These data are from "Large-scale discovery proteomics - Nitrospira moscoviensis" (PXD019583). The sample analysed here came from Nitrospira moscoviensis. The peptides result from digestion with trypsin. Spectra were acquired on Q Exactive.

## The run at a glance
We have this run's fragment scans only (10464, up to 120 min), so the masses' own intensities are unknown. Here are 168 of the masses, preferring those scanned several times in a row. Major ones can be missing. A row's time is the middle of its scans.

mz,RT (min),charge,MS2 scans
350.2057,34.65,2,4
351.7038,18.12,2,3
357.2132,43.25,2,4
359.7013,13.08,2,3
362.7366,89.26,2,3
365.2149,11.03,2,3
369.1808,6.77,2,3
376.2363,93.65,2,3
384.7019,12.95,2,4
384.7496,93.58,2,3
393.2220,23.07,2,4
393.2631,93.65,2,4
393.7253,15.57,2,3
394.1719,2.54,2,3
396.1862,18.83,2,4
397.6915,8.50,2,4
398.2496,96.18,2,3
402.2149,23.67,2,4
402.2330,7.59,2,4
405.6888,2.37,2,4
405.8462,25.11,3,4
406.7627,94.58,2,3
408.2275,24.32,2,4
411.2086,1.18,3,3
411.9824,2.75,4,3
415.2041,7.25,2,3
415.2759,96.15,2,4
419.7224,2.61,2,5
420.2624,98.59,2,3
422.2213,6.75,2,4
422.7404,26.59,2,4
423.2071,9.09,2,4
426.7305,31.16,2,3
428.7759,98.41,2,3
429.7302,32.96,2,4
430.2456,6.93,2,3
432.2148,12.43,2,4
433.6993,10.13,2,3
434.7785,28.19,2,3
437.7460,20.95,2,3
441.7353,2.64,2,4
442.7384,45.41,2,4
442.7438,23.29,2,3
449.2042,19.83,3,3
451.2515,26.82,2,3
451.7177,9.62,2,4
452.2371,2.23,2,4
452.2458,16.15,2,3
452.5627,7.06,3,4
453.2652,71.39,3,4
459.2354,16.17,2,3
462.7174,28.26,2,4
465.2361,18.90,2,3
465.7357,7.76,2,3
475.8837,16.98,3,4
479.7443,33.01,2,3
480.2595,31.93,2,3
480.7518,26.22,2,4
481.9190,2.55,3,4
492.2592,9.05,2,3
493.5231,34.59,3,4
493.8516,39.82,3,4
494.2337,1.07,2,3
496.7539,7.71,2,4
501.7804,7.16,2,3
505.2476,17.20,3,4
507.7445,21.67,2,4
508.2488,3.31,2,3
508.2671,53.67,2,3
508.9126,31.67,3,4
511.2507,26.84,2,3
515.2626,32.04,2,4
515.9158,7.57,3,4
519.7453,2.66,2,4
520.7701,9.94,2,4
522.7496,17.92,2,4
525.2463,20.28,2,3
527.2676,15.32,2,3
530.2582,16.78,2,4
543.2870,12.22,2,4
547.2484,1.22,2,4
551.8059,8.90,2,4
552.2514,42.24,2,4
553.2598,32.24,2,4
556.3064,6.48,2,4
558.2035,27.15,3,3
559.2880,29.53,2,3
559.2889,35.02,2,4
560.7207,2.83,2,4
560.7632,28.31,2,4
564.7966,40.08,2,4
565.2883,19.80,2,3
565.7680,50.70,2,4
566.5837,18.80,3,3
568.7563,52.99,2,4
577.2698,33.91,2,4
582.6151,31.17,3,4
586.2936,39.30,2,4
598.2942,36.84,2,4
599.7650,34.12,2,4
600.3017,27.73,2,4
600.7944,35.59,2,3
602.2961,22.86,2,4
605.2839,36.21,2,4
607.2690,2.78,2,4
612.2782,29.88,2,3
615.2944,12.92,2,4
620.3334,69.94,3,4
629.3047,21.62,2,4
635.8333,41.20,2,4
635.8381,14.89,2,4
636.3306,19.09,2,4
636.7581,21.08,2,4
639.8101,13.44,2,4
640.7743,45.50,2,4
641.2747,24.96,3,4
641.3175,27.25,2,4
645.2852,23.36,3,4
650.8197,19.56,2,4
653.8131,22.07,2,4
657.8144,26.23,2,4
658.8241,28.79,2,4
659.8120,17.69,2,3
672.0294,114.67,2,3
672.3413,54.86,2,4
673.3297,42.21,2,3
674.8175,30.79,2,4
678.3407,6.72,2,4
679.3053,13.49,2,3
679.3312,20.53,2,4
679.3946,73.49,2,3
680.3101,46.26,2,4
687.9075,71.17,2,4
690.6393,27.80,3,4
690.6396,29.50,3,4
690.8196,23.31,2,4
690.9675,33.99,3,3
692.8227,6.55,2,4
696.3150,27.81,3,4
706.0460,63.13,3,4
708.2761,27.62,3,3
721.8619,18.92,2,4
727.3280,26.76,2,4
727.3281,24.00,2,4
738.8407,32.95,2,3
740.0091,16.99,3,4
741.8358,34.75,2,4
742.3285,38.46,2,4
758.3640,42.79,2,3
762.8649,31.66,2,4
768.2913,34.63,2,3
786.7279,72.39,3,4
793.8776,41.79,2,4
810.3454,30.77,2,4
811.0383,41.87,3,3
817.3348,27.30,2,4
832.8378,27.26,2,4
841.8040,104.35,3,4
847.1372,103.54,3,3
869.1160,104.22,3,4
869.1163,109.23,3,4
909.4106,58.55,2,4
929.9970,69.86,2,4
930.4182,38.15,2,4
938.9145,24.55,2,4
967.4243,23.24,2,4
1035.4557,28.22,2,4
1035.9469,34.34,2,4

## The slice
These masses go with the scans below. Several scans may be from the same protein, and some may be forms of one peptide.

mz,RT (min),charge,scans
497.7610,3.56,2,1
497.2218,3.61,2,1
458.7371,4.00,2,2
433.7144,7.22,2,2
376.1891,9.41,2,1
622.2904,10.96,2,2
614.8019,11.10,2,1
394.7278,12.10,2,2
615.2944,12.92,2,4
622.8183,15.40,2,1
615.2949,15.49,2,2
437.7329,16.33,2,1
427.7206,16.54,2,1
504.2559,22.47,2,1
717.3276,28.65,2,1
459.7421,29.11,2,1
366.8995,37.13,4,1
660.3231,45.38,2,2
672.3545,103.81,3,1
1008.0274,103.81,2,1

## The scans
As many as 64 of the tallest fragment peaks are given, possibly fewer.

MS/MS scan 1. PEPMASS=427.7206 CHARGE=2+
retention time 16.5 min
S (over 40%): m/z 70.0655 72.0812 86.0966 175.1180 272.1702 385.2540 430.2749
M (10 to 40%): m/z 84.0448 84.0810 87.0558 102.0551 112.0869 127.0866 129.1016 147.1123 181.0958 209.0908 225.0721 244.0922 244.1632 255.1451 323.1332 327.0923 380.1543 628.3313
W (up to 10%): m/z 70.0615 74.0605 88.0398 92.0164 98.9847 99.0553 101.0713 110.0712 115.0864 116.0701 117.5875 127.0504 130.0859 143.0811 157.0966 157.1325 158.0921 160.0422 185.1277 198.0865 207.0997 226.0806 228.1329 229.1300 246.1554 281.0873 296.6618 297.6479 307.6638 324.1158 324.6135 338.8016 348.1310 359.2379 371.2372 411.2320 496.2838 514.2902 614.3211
What each peak is: 175.1180: y1, 272.1702: y2, 385.2540: y3, 514.2902: y4, 158.0921: y1-NH3, 255.1451: y2-NH3, 496.2838: y4-H2O, 209.0908: b2-H2O, 323.1332: b3-H2O, 324.1158: b3-NH3, 102.0551: a1, 226.0806: NE-H2O internal, 244.0922: NE internal, 70.0655: Imm-P, 84.0448: Imm-E-H2O, 86.0966: Imm-L/I, 87.0558: Imm-N, 112.0869: Imm-R-NH3
Call: EPNELPR (prob. 98%)
Protein: HEAT repeat domain-containing protein (NITMOv2_2409, A0A0K2GD76)

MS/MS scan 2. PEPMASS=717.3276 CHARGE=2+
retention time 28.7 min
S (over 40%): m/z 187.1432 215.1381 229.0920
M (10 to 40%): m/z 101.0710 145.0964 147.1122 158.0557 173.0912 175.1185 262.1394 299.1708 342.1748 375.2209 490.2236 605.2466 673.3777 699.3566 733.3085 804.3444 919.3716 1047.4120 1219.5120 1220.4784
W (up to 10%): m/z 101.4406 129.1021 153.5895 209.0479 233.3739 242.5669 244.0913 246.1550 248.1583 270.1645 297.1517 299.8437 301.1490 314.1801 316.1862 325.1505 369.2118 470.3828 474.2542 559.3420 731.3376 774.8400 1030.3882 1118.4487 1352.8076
What each peak is: 175.1185: y1, 490.2236: y4, 605.2466: y5, 733.3085: y6, 804.3444: y7, 919.3716: y8, 1219.5120: y11, 215.1381: b2, 316.1862: b3, 369.2118: b4-H2O, 187.1432: a2, 145.0964: TA-CO internal, 173.0912: TA internal, 244.0913: QD internal, 301.1490: TAQ internal, 101.0710: Imm-Q
Call: TITAQDAQDDAER (prob. 99%)
Protein: Putative Enoyl-CoA hydratase (NITMOv2_0051, A0A0K2G6E1)

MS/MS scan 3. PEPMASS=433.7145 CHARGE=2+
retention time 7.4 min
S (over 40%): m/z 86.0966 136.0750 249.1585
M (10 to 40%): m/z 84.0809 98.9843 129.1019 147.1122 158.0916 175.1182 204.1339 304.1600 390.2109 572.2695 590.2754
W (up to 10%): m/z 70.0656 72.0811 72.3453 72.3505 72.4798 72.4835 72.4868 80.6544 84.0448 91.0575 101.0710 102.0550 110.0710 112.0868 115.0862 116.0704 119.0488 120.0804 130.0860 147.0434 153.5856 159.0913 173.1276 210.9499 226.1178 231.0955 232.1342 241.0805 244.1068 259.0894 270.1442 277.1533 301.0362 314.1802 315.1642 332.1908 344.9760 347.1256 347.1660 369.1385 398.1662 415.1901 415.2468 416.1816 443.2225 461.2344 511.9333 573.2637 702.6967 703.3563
What each peak is: 147.1122: y1, 204.1339: y2, 332.1908: y3, 461.2344: y4, 590.2754: y5, 703.3563: y6, 277.1533: b2, 129.1019: y1-H2O, 130.0860: y1-NH3, 314.1802: y3-H2O, 315.1642: y3-NH3, 443.2225: y4-H2O, 572.2695: y5-H2O, 249.1585: a2, 231.0955: EE-CO internal, 241.0805: EE-H2O internal, 259.0894: EE internal, 84.0448: Imm-E-H2O, 84.0809: Imm-K-NH3, 86.0966: Imm-L/I, 101.0710: Imm-Q, 102.0550: Imm-E, 136.0750: Imm-Y
Call: YIEEQGK (prob. 99%)
Protein: K(+)-insensitive pyrophosphate-energized proton pump (hppA, A0A0K2GGC2)

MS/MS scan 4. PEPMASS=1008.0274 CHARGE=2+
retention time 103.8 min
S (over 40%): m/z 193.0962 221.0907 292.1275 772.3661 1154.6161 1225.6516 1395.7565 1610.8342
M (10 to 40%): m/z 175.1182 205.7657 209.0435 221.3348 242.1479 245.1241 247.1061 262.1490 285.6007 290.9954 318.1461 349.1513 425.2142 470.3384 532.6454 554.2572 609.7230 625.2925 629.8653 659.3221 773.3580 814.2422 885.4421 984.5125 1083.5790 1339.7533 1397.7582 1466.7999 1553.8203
What each peak is: 175.1182: y1, 262.1490: y2, 425.2142: y3, 554.2572: y4, 625.2925: y5, 772.3661: y6, 885.4421: y7, 984.5125: y8, 1083.5790: y9, 1154.6161: y10, 1225.6516: y11, 1395.7565: y13, 1466.7999: y14, 1553.8203: y15, 1610.8342: y16, 221.0907: b2, 292.1275: b3, 245.1241: y2-NH3, 193.0962: a2, 242.1479: AIG internal
Call: GYAIGSAGLAAVVLFAEYSR (prob. 99%)
Protein: K(+)-insensitive pyrophosphate-energized proton pump (hppA, A0A0K2GGC2)

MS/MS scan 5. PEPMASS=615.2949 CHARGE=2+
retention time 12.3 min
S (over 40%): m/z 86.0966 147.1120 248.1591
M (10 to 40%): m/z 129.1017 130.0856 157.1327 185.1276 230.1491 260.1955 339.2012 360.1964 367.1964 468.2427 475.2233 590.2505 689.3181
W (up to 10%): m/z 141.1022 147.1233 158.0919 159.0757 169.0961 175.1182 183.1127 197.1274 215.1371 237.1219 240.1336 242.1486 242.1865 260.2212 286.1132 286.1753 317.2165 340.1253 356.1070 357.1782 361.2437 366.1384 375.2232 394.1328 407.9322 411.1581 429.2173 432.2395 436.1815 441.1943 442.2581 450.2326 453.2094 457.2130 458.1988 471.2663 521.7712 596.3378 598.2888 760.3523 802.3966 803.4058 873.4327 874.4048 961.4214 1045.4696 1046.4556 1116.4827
What each peak is: 175.1182: y1, 360.1964: y3, 475.2233: y4, 590.2505: y5, 689.3181: y6, 760.3523: y7, 874.4048: y8, 1045.4696: y10, 185.1276: b2, 242.1486: b3, 158.0919: y1-NH3, 457.2130: y4-H2O, 458.1988: y4-NH3, 453.2094: b5-NH3, 157.1327: a2, 286.1132: GNN internal, 86.0966: Imm-L/I
Call: IAGNNAVDN(+0.98)GQR (prob. 99%)
Protein: Proteinase inhibitor I42 chagasin domain-containing protein (NITMOv2_4487, A0A0K2GIU6)

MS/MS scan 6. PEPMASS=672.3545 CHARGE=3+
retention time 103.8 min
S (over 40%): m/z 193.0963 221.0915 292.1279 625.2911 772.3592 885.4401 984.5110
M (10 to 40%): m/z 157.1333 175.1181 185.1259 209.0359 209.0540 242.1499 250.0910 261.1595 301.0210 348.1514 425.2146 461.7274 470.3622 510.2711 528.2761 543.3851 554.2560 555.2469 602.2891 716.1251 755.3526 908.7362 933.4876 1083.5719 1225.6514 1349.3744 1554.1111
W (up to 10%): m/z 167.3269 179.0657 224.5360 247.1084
The same neutral mass as scan 4, at another charge and at about the same time. Recurring here: scan 4's y3, y4, y5, y6, y7, y8, y9 and y11.
What each peak is: 175.1181: y1, 425.2146: y3, 554.2560: y4, 625.2911: y5, 772.3592: y6, 885.4401: y7, 984.5110: y8, 1083.5719: y9, 1225.6514: y11, 221.0915: b2, 292.1279: b3, 602.2891: b7-H2O, 193.0963: a2, 157.1333: AI-CO internal, 185.1259: AI internal, 242.1499: AIG internal, 261.1595: LF internal, 348.1514: FAE internal
Call: GYAIGSAGLAAVVLFAEYSR (prob. 99%)
Protein: K(+)-insensitive pyrophosphate-energized proton pump (hppA, A0A0K2GGC2)

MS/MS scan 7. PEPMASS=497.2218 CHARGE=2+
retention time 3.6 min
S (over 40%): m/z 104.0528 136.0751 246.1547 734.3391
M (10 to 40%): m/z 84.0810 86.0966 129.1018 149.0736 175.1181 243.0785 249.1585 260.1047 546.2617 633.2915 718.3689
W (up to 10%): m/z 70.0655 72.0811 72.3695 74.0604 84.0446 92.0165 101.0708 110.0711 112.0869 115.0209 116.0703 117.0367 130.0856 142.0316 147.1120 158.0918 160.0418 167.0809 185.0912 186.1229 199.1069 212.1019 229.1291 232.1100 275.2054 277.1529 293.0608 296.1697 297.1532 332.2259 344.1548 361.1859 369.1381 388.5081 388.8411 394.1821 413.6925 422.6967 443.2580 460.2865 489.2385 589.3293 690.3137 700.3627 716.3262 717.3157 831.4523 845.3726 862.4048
What each peak is: 175.1181: y1, 246.1547: y2, 489.2385: y4, 546.2617: y5, 633.2915: y6, 734.3391: y7, 862.4048: y8, 260.1047: b2, 158.0918: y1-NH3, 229.1291: y2-NH3, 344.1548: y3-NH3, 716.3262: y7-H2O, 717.3157: y7-NH3, 845.3726: y8-NH3, 422.6967: y8-H2O++, 243.0785: b2-NH3, 232.1100: a2, 74.0604: Imm-T, 84.0446: Imm-Q-NH3, 101.0708: Imm-Q, 104.0528: Imm-M, 112.0869: Imm-R-NH3
Call: MQTSGQDAR (prob. 99%)
Protein: Proteinase inhibitor I42 chagasin domain-containing protein (NITMOv2_4487, A0A0K2GIU6)

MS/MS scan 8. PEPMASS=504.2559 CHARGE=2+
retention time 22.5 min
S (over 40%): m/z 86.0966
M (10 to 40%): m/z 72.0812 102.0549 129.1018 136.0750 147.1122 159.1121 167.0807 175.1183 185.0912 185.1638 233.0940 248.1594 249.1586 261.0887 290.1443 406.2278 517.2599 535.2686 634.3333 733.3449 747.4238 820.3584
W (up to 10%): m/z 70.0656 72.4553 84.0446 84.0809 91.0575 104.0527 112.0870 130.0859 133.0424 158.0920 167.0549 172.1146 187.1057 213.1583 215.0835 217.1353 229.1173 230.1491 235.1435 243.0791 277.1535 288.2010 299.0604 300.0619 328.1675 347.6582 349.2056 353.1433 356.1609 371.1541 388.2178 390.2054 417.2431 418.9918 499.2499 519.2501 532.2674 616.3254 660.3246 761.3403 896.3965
What each peak is: 147.1122: y1, 248.1594: y2, 349.2056: y3, 406.2278: y4, 535.2686: y5, 634.3333: y6, 747.4238: y7, 261.0887: b2, 129.1018: y1-H2O, 130.0859: y1-NH3, 230.1491: y2-H2O, 388.2178: y4-H2O, 517.2599: y5-H2O, 616.3254: y6-H2O, 243.0791: b2-H2O, 356.1609: b3-H2O, 102.0549: a1, 233.0940: a2, 185.1638: LV-CO internal, 213.1583: LV internal, 229.1173: VE internal, 72.0812: Imm-V, 84.0446: Imm-E-H2O, 84.0809: Imm-K-NH3, 86.0966: Imm-L/I, 104.0527: Imm-M
Call: EMLVEGTTK (prob. 99%)
Protein: non-specific protein-tyrosine kinase (NITMOv2_3413, A0A0K2GFR4)

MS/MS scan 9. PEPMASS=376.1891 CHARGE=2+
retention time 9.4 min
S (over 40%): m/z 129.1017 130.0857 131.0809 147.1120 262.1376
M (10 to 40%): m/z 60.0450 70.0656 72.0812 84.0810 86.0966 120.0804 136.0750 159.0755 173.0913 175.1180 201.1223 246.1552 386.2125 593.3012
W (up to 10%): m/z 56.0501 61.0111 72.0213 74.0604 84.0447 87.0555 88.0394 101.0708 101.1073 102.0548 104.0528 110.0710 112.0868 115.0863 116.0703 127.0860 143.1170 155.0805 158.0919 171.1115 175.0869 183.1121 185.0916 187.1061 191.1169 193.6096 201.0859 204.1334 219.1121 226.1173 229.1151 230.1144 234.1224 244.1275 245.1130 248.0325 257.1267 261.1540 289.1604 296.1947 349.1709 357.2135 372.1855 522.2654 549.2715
What each peak is: 175.1180: y1, 246.1552: y2, 522.2654: y4, 593.3012: y5, 159.0755: b2, 230.1144: b3, 158.0919: y1-NH3, 60.0450: a1, 131.0809: a2, 84.0447: Imm-E-H2O, 102.0548: Imm-E, 112.0868: Imm-R-NH3, 120.0804: Imm-F
Call: SAAFEAR (prob. 35%)
Protein: HEAT repeat domain-containing protein (NITMOv2_2409, A0A0K2GD76), if the peptide is right

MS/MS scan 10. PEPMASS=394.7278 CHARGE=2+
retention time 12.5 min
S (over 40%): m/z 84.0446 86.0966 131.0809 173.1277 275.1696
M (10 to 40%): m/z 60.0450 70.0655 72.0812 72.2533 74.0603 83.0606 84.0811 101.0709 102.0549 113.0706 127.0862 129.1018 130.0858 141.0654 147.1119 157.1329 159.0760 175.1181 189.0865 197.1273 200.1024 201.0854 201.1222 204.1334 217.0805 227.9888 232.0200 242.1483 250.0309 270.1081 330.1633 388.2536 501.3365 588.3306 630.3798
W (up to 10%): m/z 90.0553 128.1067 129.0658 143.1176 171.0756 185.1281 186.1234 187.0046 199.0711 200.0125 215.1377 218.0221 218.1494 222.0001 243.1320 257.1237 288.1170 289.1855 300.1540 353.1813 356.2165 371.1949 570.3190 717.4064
What each peak is: 147.1119: y1, 204.1334: y2, 275.1696: y3, 388.2536: y4, 501.3365: y5, 630.3798: y6, 717.4064: y7, 159.0760: b2, 288.1170: b3, 129.1018: y1-H2O, 130.0858: y1-NH3, 186.1234: y2-H2O, 141.0654: b2-H2O, 270.1081: b3-H2O, 131.0809: a2, 242.1483: LAG internal, 330.1633: SEI internal, 356.2165: EIL internal, 60.0450: Imm-S, 84.0446: Imm-E-H2O, 84.0811: Imm-K-NH3, 86.0966: Imm-L/I, 102.0549: Imm-E
Call: ASEILAGK (prob. 99%)
Protein: Putative transcription regulator with HTH domain (NITMOv2_4357, A0A0K2GIE3)

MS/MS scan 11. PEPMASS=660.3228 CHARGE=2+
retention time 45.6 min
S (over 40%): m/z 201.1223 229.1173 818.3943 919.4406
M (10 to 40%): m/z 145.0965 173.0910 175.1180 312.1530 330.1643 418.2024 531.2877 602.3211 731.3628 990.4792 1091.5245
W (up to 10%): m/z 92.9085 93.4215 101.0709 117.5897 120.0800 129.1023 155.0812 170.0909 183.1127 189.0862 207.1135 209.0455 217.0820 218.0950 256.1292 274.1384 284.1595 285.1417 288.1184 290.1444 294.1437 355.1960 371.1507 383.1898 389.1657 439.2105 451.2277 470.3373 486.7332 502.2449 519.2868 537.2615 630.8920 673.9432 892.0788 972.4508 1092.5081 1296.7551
What each peak is: 175.1180: y1, 290.1444: y2, 418.2024: y3, 531.2877: y4, 602.3211: y5, 731.3628: y6, 818.3943: y7, 919.4406: y8, 990.4792: y9, 1091.5245: y10, 229.1173: b2, 330.1643: b3, 502.2449: b5, 486.7332: y9-H2O++, 537.2615: y10-H2O++, 312.1530: b3-H2O, 383.1898: b4-H2O, 201.1223: a2, 145.0965: TA-CO internal, 155.0812: TA-H2O internal, 173.0910: TA internal, 189.0862: TS internal, 217.0820: SE internal, 256.1292: TAT-H2O internal, 274.1384: TAT internal, 288.1184: SEA internal, 389.1657: ATSE internal, 101.0709: Imm-Q
Call: DLTATSEALQDR (prob. 99%)
Protein: non-specific protein-tyrosine kinase (NITMOv2_3413, A0A0K2GFR4)

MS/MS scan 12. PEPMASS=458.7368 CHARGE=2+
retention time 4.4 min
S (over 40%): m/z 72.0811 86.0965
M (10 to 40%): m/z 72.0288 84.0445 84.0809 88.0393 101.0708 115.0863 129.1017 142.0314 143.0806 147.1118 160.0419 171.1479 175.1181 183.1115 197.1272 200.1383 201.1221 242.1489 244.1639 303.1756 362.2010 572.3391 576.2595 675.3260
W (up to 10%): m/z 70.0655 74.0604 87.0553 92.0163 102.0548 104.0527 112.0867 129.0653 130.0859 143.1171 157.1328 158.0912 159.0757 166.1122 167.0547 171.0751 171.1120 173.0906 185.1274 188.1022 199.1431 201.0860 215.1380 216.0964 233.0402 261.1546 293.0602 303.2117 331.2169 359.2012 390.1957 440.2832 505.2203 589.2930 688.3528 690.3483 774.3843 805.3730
What each peak is: 147.1118: y1, 390.1957: y3, 505.2203: y4, 576.2595: y5, 675.3260: y6, 143.0806: b2, 242.1489: b3, 129.1017: y1-H2O, 130.0859: y1-NH3, 115.0863: a2, 72.0811: Imm-V, 84.0445: Imm-E-H2O, 84.0809: Imm-K-NH3, 87.0553: Imm-N, 88.0393: Imm-D, 102.0548: Imm-E
Call: AAVVADNEK (prob. 99%)
Protein: Peptidyl-prolyl cis-trans isomerase (fkpA, A0A0K2GB55)

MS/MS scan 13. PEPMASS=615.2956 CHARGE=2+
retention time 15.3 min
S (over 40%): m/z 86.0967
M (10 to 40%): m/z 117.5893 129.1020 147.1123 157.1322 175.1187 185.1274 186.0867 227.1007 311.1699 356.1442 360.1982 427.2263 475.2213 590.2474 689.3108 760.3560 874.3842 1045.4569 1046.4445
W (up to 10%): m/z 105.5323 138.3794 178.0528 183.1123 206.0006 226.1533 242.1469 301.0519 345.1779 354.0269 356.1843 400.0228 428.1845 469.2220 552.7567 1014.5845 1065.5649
Same precursor as scan 5, but 3 min later. Shared peaks include scan 5's b3, y1, y3, y4, y5, y6, y7 and y10.
What each peak is: 175.1187: y1, 360.1982: y3, 475.2213: y4, 590.2474: y5, 689.3108: y6, 760.3560: y7, 874.3842: y8, 1045.4569: y10, 185.1274: b2, 242.1469: b3, 356.1843: b4, 157.1322: a2, 186.0867: NA internal, 86.0967: Imm-L/I
Call: IAGNNAVDN(+0.98)GQR (prob. 98%)
Protein: Proteinase inhibitor I42 chagasin domain-containing protein (NITMOv2_4487, A0A0K2GIU6)

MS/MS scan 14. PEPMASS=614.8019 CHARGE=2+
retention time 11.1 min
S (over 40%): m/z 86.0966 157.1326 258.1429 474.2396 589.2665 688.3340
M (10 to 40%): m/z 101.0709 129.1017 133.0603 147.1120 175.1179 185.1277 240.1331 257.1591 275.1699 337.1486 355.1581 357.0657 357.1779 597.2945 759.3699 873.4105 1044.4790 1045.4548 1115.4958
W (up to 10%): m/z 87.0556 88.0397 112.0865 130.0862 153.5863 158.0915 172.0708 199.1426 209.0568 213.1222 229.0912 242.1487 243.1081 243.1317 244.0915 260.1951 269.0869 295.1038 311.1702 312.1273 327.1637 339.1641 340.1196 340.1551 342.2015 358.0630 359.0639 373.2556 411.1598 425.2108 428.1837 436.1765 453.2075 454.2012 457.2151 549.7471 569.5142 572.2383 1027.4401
Relative to scan 5, the neutral mass is about 0.99 Da lighter. The peaks in common include scan 5's b2, b3 and y1. Moved by the same mass: scan 5's y4 to 474.2396, y5 to 589.2665, y6 to 688.3340, y7 to 759.3699, y8 to 873.4105.
What each peak is: 175.1179: y1, 474.2396: y4, 589.2665: y5, 688.3340: y6, 759.3699: y7, 873.4105: y8, 1044.4790: y10, 185.1277: b2, 242.1487: b3, 158.0915: y1-NH3, 457.2151: y4-NH3, 572.2383: y5-NH3, 549.7471: y11-NH3++, 339.1641: b4-NH3, 453.2075: b5-NH3, 157.1326: a2, 172.0708: GN internal, 229.0912: NN internal, 243.1081: AGN internal, 86.0966: Imm-L/I, 87.0556: Imm-N, 88.0397: Imm-D, 101.0709: Imm-Q, 112.0865: Imm-R-NH3
Call: IAGNNAVDNGQR (prob. 99%)
Protein: Proteinase inhibitor I42 chagasin domain-containing protein (NITMOv2_4487, A0A0K2GIU6)

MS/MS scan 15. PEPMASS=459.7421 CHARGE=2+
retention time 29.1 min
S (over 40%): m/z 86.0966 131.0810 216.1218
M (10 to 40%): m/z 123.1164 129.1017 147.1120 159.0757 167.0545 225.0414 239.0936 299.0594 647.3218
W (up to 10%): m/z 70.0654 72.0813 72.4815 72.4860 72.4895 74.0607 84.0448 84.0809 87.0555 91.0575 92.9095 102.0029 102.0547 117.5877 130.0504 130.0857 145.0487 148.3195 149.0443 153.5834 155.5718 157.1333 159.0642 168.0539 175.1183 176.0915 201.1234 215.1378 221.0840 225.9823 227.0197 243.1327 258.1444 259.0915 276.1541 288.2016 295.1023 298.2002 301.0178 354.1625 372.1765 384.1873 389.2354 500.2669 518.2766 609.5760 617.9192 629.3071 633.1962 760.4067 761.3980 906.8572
What each peak is: 147.1120: y1, 276.1541: y2, 389.2354: y3, 518.2766: y4, 647.3218: y5, 760.4067: y6, 159.0757: b2, 129.1017: y1-H2O, 130.0857: y1-NH3, 258.1444: y2-H2O, 500.2669: y4-H2O, 629.3071: y5-H2O, 131.0810: a2, 354.1625: LEE-H2O internal, 372.1765: LEE internal, 84.0448: Imm-E-H2O, 84.0809: Imm-K-NH3, 86.0966: Imm-L/I, 102.0547: Imm-E
Call: SALEEIEK (prob. 99%)
Protein: Putative transcription regulator with HTH domain (NITMOv2_4357, A0A0K2GIE3)

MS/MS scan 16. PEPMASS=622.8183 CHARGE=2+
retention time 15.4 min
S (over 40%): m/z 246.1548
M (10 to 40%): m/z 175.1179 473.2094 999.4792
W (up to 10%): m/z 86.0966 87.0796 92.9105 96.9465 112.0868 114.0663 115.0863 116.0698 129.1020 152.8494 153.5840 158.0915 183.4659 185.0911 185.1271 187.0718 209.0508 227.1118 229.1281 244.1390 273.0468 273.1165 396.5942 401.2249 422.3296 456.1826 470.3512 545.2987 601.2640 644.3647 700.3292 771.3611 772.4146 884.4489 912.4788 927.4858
What each peak is: 175.1179: y1, 246.1548: y2, 545.2987: y5, 644.3647: y6, 772.4146: y7, 244.1390: b2, 473.2094: b4, 601.2640: b5, 700.3292: b6, 771.3611: b7, 884.4489: b8, 999.4792: b9, 158.0915: y1-NH3, 229.1281: y2-NH3, 227.1118: b2-NH3, 456.1826: b4-NH3, 185.1271: AL internal, 187.0718: DA internal, 86.0966: Imm-L/I, 112.0868: Imm-R-NH3
Call: SRNDQVALDAR (prob. 99%)
Protein: Argininosuccinate lyase (argH, A0A0K2G7A4)

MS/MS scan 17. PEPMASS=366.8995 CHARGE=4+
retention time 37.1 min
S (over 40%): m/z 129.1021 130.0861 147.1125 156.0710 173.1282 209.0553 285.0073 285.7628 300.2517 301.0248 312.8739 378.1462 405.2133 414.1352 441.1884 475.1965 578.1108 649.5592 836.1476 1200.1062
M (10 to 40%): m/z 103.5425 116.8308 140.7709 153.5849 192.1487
What each peak is: no ion series assigned
Call: none found

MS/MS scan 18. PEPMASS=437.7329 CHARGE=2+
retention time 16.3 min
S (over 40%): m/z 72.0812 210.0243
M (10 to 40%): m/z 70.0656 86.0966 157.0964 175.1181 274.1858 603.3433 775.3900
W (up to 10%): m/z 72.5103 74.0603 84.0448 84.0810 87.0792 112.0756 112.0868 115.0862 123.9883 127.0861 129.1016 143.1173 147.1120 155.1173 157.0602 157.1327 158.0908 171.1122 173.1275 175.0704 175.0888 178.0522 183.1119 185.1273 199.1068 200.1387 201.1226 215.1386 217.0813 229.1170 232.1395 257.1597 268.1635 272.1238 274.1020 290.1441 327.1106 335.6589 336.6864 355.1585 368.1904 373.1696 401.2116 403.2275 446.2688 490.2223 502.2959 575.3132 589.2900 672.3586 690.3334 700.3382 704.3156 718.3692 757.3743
What each peak is: 175.1181: y1, 274.1858: y2, 403.2275: y3, 502.2959: y4, 603.3433: y5, 718.3692: y6, 775.3900: y7, 157.0964: b2, 272.1238: b3, 373.1696: b4, 158.0908: y1-NH3, 257.1597: y2-NH3, 757.3743: y7-H2O, 355.1585: b4-H2O, 129.1016: a2, 173.1275: TV-CO internal, 183.1119: TV-H2O internal, 201.1226: TV internal, 217.0813: DT internal, 229.1170: VE internal, 274.1020: GDT internal, 72.0812: Imm-V, 74.0603: Imm-T, 84.0448: Imm-E-H2O, 112.0868: Imm-R-NH3
Call: VGDTVEVR (prob. 99%)
Protein: Cu-NIR (NITMOv2_0086, A0A0K2G7F6)

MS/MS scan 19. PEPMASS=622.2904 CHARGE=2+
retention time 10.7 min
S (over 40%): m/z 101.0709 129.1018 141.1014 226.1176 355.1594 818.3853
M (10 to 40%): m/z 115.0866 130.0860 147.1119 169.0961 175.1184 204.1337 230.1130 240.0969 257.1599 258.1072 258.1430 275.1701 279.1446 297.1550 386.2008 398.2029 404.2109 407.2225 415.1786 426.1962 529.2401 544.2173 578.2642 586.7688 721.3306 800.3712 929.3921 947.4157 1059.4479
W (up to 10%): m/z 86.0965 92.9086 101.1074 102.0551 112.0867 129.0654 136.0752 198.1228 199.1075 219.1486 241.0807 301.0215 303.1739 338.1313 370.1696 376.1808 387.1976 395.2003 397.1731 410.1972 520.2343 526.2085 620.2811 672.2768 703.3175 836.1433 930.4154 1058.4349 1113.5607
What each peak is: 147.1119: y1, 275.1701: y2, 404.2109: y3, 620.2811: y5, 721.3306: y6, 818.3853: y7, 947.4157: y8, 586.7688: y10++, 169.0961: b2, 297.1550: b3, 426.1962: b4, 129.1018: y1-H2O, 130.0860: y1-NH3, 257.1599: y2-H2O, 258.1430: y2-NH3, 386.2008: y3-H2O, 703.3175: y6-H2O, 800.3712: y7-H2O, 529.2401: y9-H2O++, 578.2642: y10-NH3++, 279.1446: b3-H2O, 141.1014: a2, 398.2029: a4, 198.1228: PQ-CO internal, 199.1075: PT internal, 226.1176: PQ internal, 230.1130: QE-CO internal, 240.0969: QE-H2O internal, 258.1072: QE internal, 355.1594: PQE internal, 415.1786: PTTD internal, 672.2768: PTTDEQ internal, 101.0709: Imm-Q, 101.1074: Imm-K, 102.0551: Imm-E
Call: APQEPTTDEQK (prob. 99%)
Protein: Peptidyl-prolyl cis-trans isomerase (fkpA, A0A0K2GB55)

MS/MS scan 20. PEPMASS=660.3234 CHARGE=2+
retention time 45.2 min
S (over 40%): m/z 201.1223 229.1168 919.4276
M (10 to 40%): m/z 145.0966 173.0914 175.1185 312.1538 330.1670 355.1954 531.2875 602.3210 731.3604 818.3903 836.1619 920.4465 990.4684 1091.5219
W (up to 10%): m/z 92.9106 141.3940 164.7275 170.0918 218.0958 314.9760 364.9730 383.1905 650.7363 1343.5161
Same precursor as scan 11 and at about the same time. Shared peaks include scan 11's y1, y4, y5, y6, y7, y8, y9 and y10.
What each peak is: 175.1185: y1, 531.2875: y4, 602.3210: y5, 731.3604: y6, 818.3903: y7, 919.4276: y8, 990.4684: y9, 1091.5219: y10, 229.1168: b2, 330.1670: b3, 312.1538: b3-H2O, 383.1905: b4-H2O, 201.1223: a2, 145.0966: TA-CO internal, 173.0914: TA internal
Call: DLTATSEALQDR (prob. 99%)
Protein: non-specific protein-tyrosine kinase (NITMOv2_3413, A0A0K2GFR4)

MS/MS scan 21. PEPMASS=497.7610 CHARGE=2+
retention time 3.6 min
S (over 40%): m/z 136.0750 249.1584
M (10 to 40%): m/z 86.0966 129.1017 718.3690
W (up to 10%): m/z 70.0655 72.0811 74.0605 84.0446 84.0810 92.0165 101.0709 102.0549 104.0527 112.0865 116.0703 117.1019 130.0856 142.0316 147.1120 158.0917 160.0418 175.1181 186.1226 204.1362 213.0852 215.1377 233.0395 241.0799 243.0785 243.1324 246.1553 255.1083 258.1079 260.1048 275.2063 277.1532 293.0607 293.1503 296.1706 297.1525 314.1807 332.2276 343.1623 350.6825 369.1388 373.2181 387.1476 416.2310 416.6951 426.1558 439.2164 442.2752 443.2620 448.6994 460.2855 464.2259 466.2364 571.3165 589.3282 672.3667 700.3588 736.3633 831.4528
Against scan 3, the neutral mass is about 128.09 Da heavier. Recurring here: scan 3's b2 and y1. Shifted by that mass: that scan's y2 to 332.2276 (y3 here), y3 to 460.2855 (y4 here), y4 to 589.3282 (y5 here), y5 to 718.3690 (y6 here), y6 to 831.4528 (y7 here).
What each peak is: 147.1120: y1, 275.2063: y2, 332.2276: y3, 460.2855: y4, 589.3282: y5, 718.3690: y6, 831.4528: y7, 416.2310: y7++, 277.1532: b2, 129.1017: y1-H2O, 130.0856: y1-NH3, 442.2752: y4-H2O, 443.2620: y4-NH3, 571.3165: y5-H2O, 700.3588: y6-H2O, 350.6825: y6-H2O++, 249.1584: a2, 186.1226: GK internal, 215.1377: IE-CO internal, 243.1324: IE internal, 258.1079: EQ internal, 314.1807: QGK internal, 369.1388: EEQ-H2O internal, 387.1476: EEQ internal, 84.0446: Imm-E-H2O, 84.0810: Imm-K-NH3, 86.0966: Imm-L/I, 101.0709: Imm-Q, 102.0549: Imm-E, 136.0750: Imm-Y
Call: YIEEQGKK (prob. 99%)
Protein: K(+)-insensitive pyrophosphate-energized proton pump (hppA, A0A0K2GGC2)

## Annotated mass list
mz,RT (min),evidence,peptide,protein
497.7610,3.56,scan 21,YIEEQGKK,hppA
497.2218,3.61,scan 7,MQTSGQDAR,Proteinase inhibitor I42 chagasin domain-containing protein (A0A0K2GIU6)
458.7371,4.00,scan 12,AAVVADNEK,fkpA
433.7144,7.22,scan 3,YIEEQGK,hppA
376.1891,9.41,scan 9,SAAFEAR (only a guess),"HEAT repeat domain-containing protein (A0A0K2GD76), if the peptide is right"
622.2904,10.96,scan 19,APQEPTTDEQK,fkpA
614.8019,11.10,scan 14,IAGNNAVDNGQR,Proteinase inhibitor I42 chagasin domain-containing protein (A0A0K2GIU6)
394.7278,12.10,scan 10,ASEILAGK,Putative transcription regulator with HTH domain (A0A0K2GIE3)
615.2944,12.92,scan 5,IAGNNAVDN(+0.98)GQR,Proteinase inhibitor I42 chagasin domain-containing protein (A0A0K2GIU6)
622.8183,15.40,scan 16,SRNDQVALDAR,argH
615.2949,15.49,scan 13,IAGNNAVDN(+0.98)GQR,Proteinase inhibitor I42 chagasin domain-containing protein (A0A0K2GIU6)
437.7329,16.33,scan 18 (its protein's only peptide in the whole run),VGDTVEVR,Cu-NIR (A0A0K2G7F6) (rests on one peptide)
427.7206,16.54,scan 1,EPNELPR,HEAT repeat domain-containing protein (A0A0K2GD76)
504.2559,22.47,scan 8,EMLVEGTTK,non-specific protein-tyrosine kinase (A0A0K2GFR4)
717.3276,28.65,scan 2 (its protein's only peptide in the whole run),TITAQDAQDDAER,Putative Enoyl-CoA hydratase (A0A0K2G6E1) (rests on one peptide)
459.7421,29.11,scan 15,SALEEIEK,Putative transcription regulator with HTH domain (A0A0K2GIE3)
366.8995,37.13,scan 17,no label,-
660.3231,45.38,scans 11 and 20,DLTATSEALQDR,non-specific protein-tyrosine kinase (A0A0K2GFR4)
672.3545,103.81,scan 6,GYAIGSAGLAAVVLFAEYSR,hppA
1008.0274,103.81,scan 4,GYAIGSAGLAAVVLFAEYSR,hppA

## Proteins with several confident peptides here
- Scans 3, 4, 6 and 21: 3 peptides of K(+)-insensitive pyrophosphate-energized proton pump (hppA, A0A0K2GGC2). These scans cover residues 473-492 and 632-639 of its 685 residues.
- Scans 5, 7, 13 and 14: 2 peptides of Proteinase inhibitor I42 chagasin domain-containing protein (NITMOv2_4487, A0A0K2GIU6). These scans cover residues 1-9 and 61-72 of its 114 residues.
- Scans 8, 11 and 20: 2 peptides of non-specific protein-tyrosine kinase (NITMOv2_3413, A0A0K2GFR4). These scans cover residues 165-173 and 221-232 of its 802 residues.
- Scans 10 and 15: 2 peptides of Putative transcription regulator with HTH domain (NITMOv2_4357, A0A0K2GIE3). These scans cover residues 26-33 and 99-106 of its 413 residues.
- Scans 12 and 19: 2 peptides of Peptidyl-prolyl cis-trans isomerase (fkpA, A0A0K2GB55). These scans cover residues 22-32 and 90-98 of its 226 residues.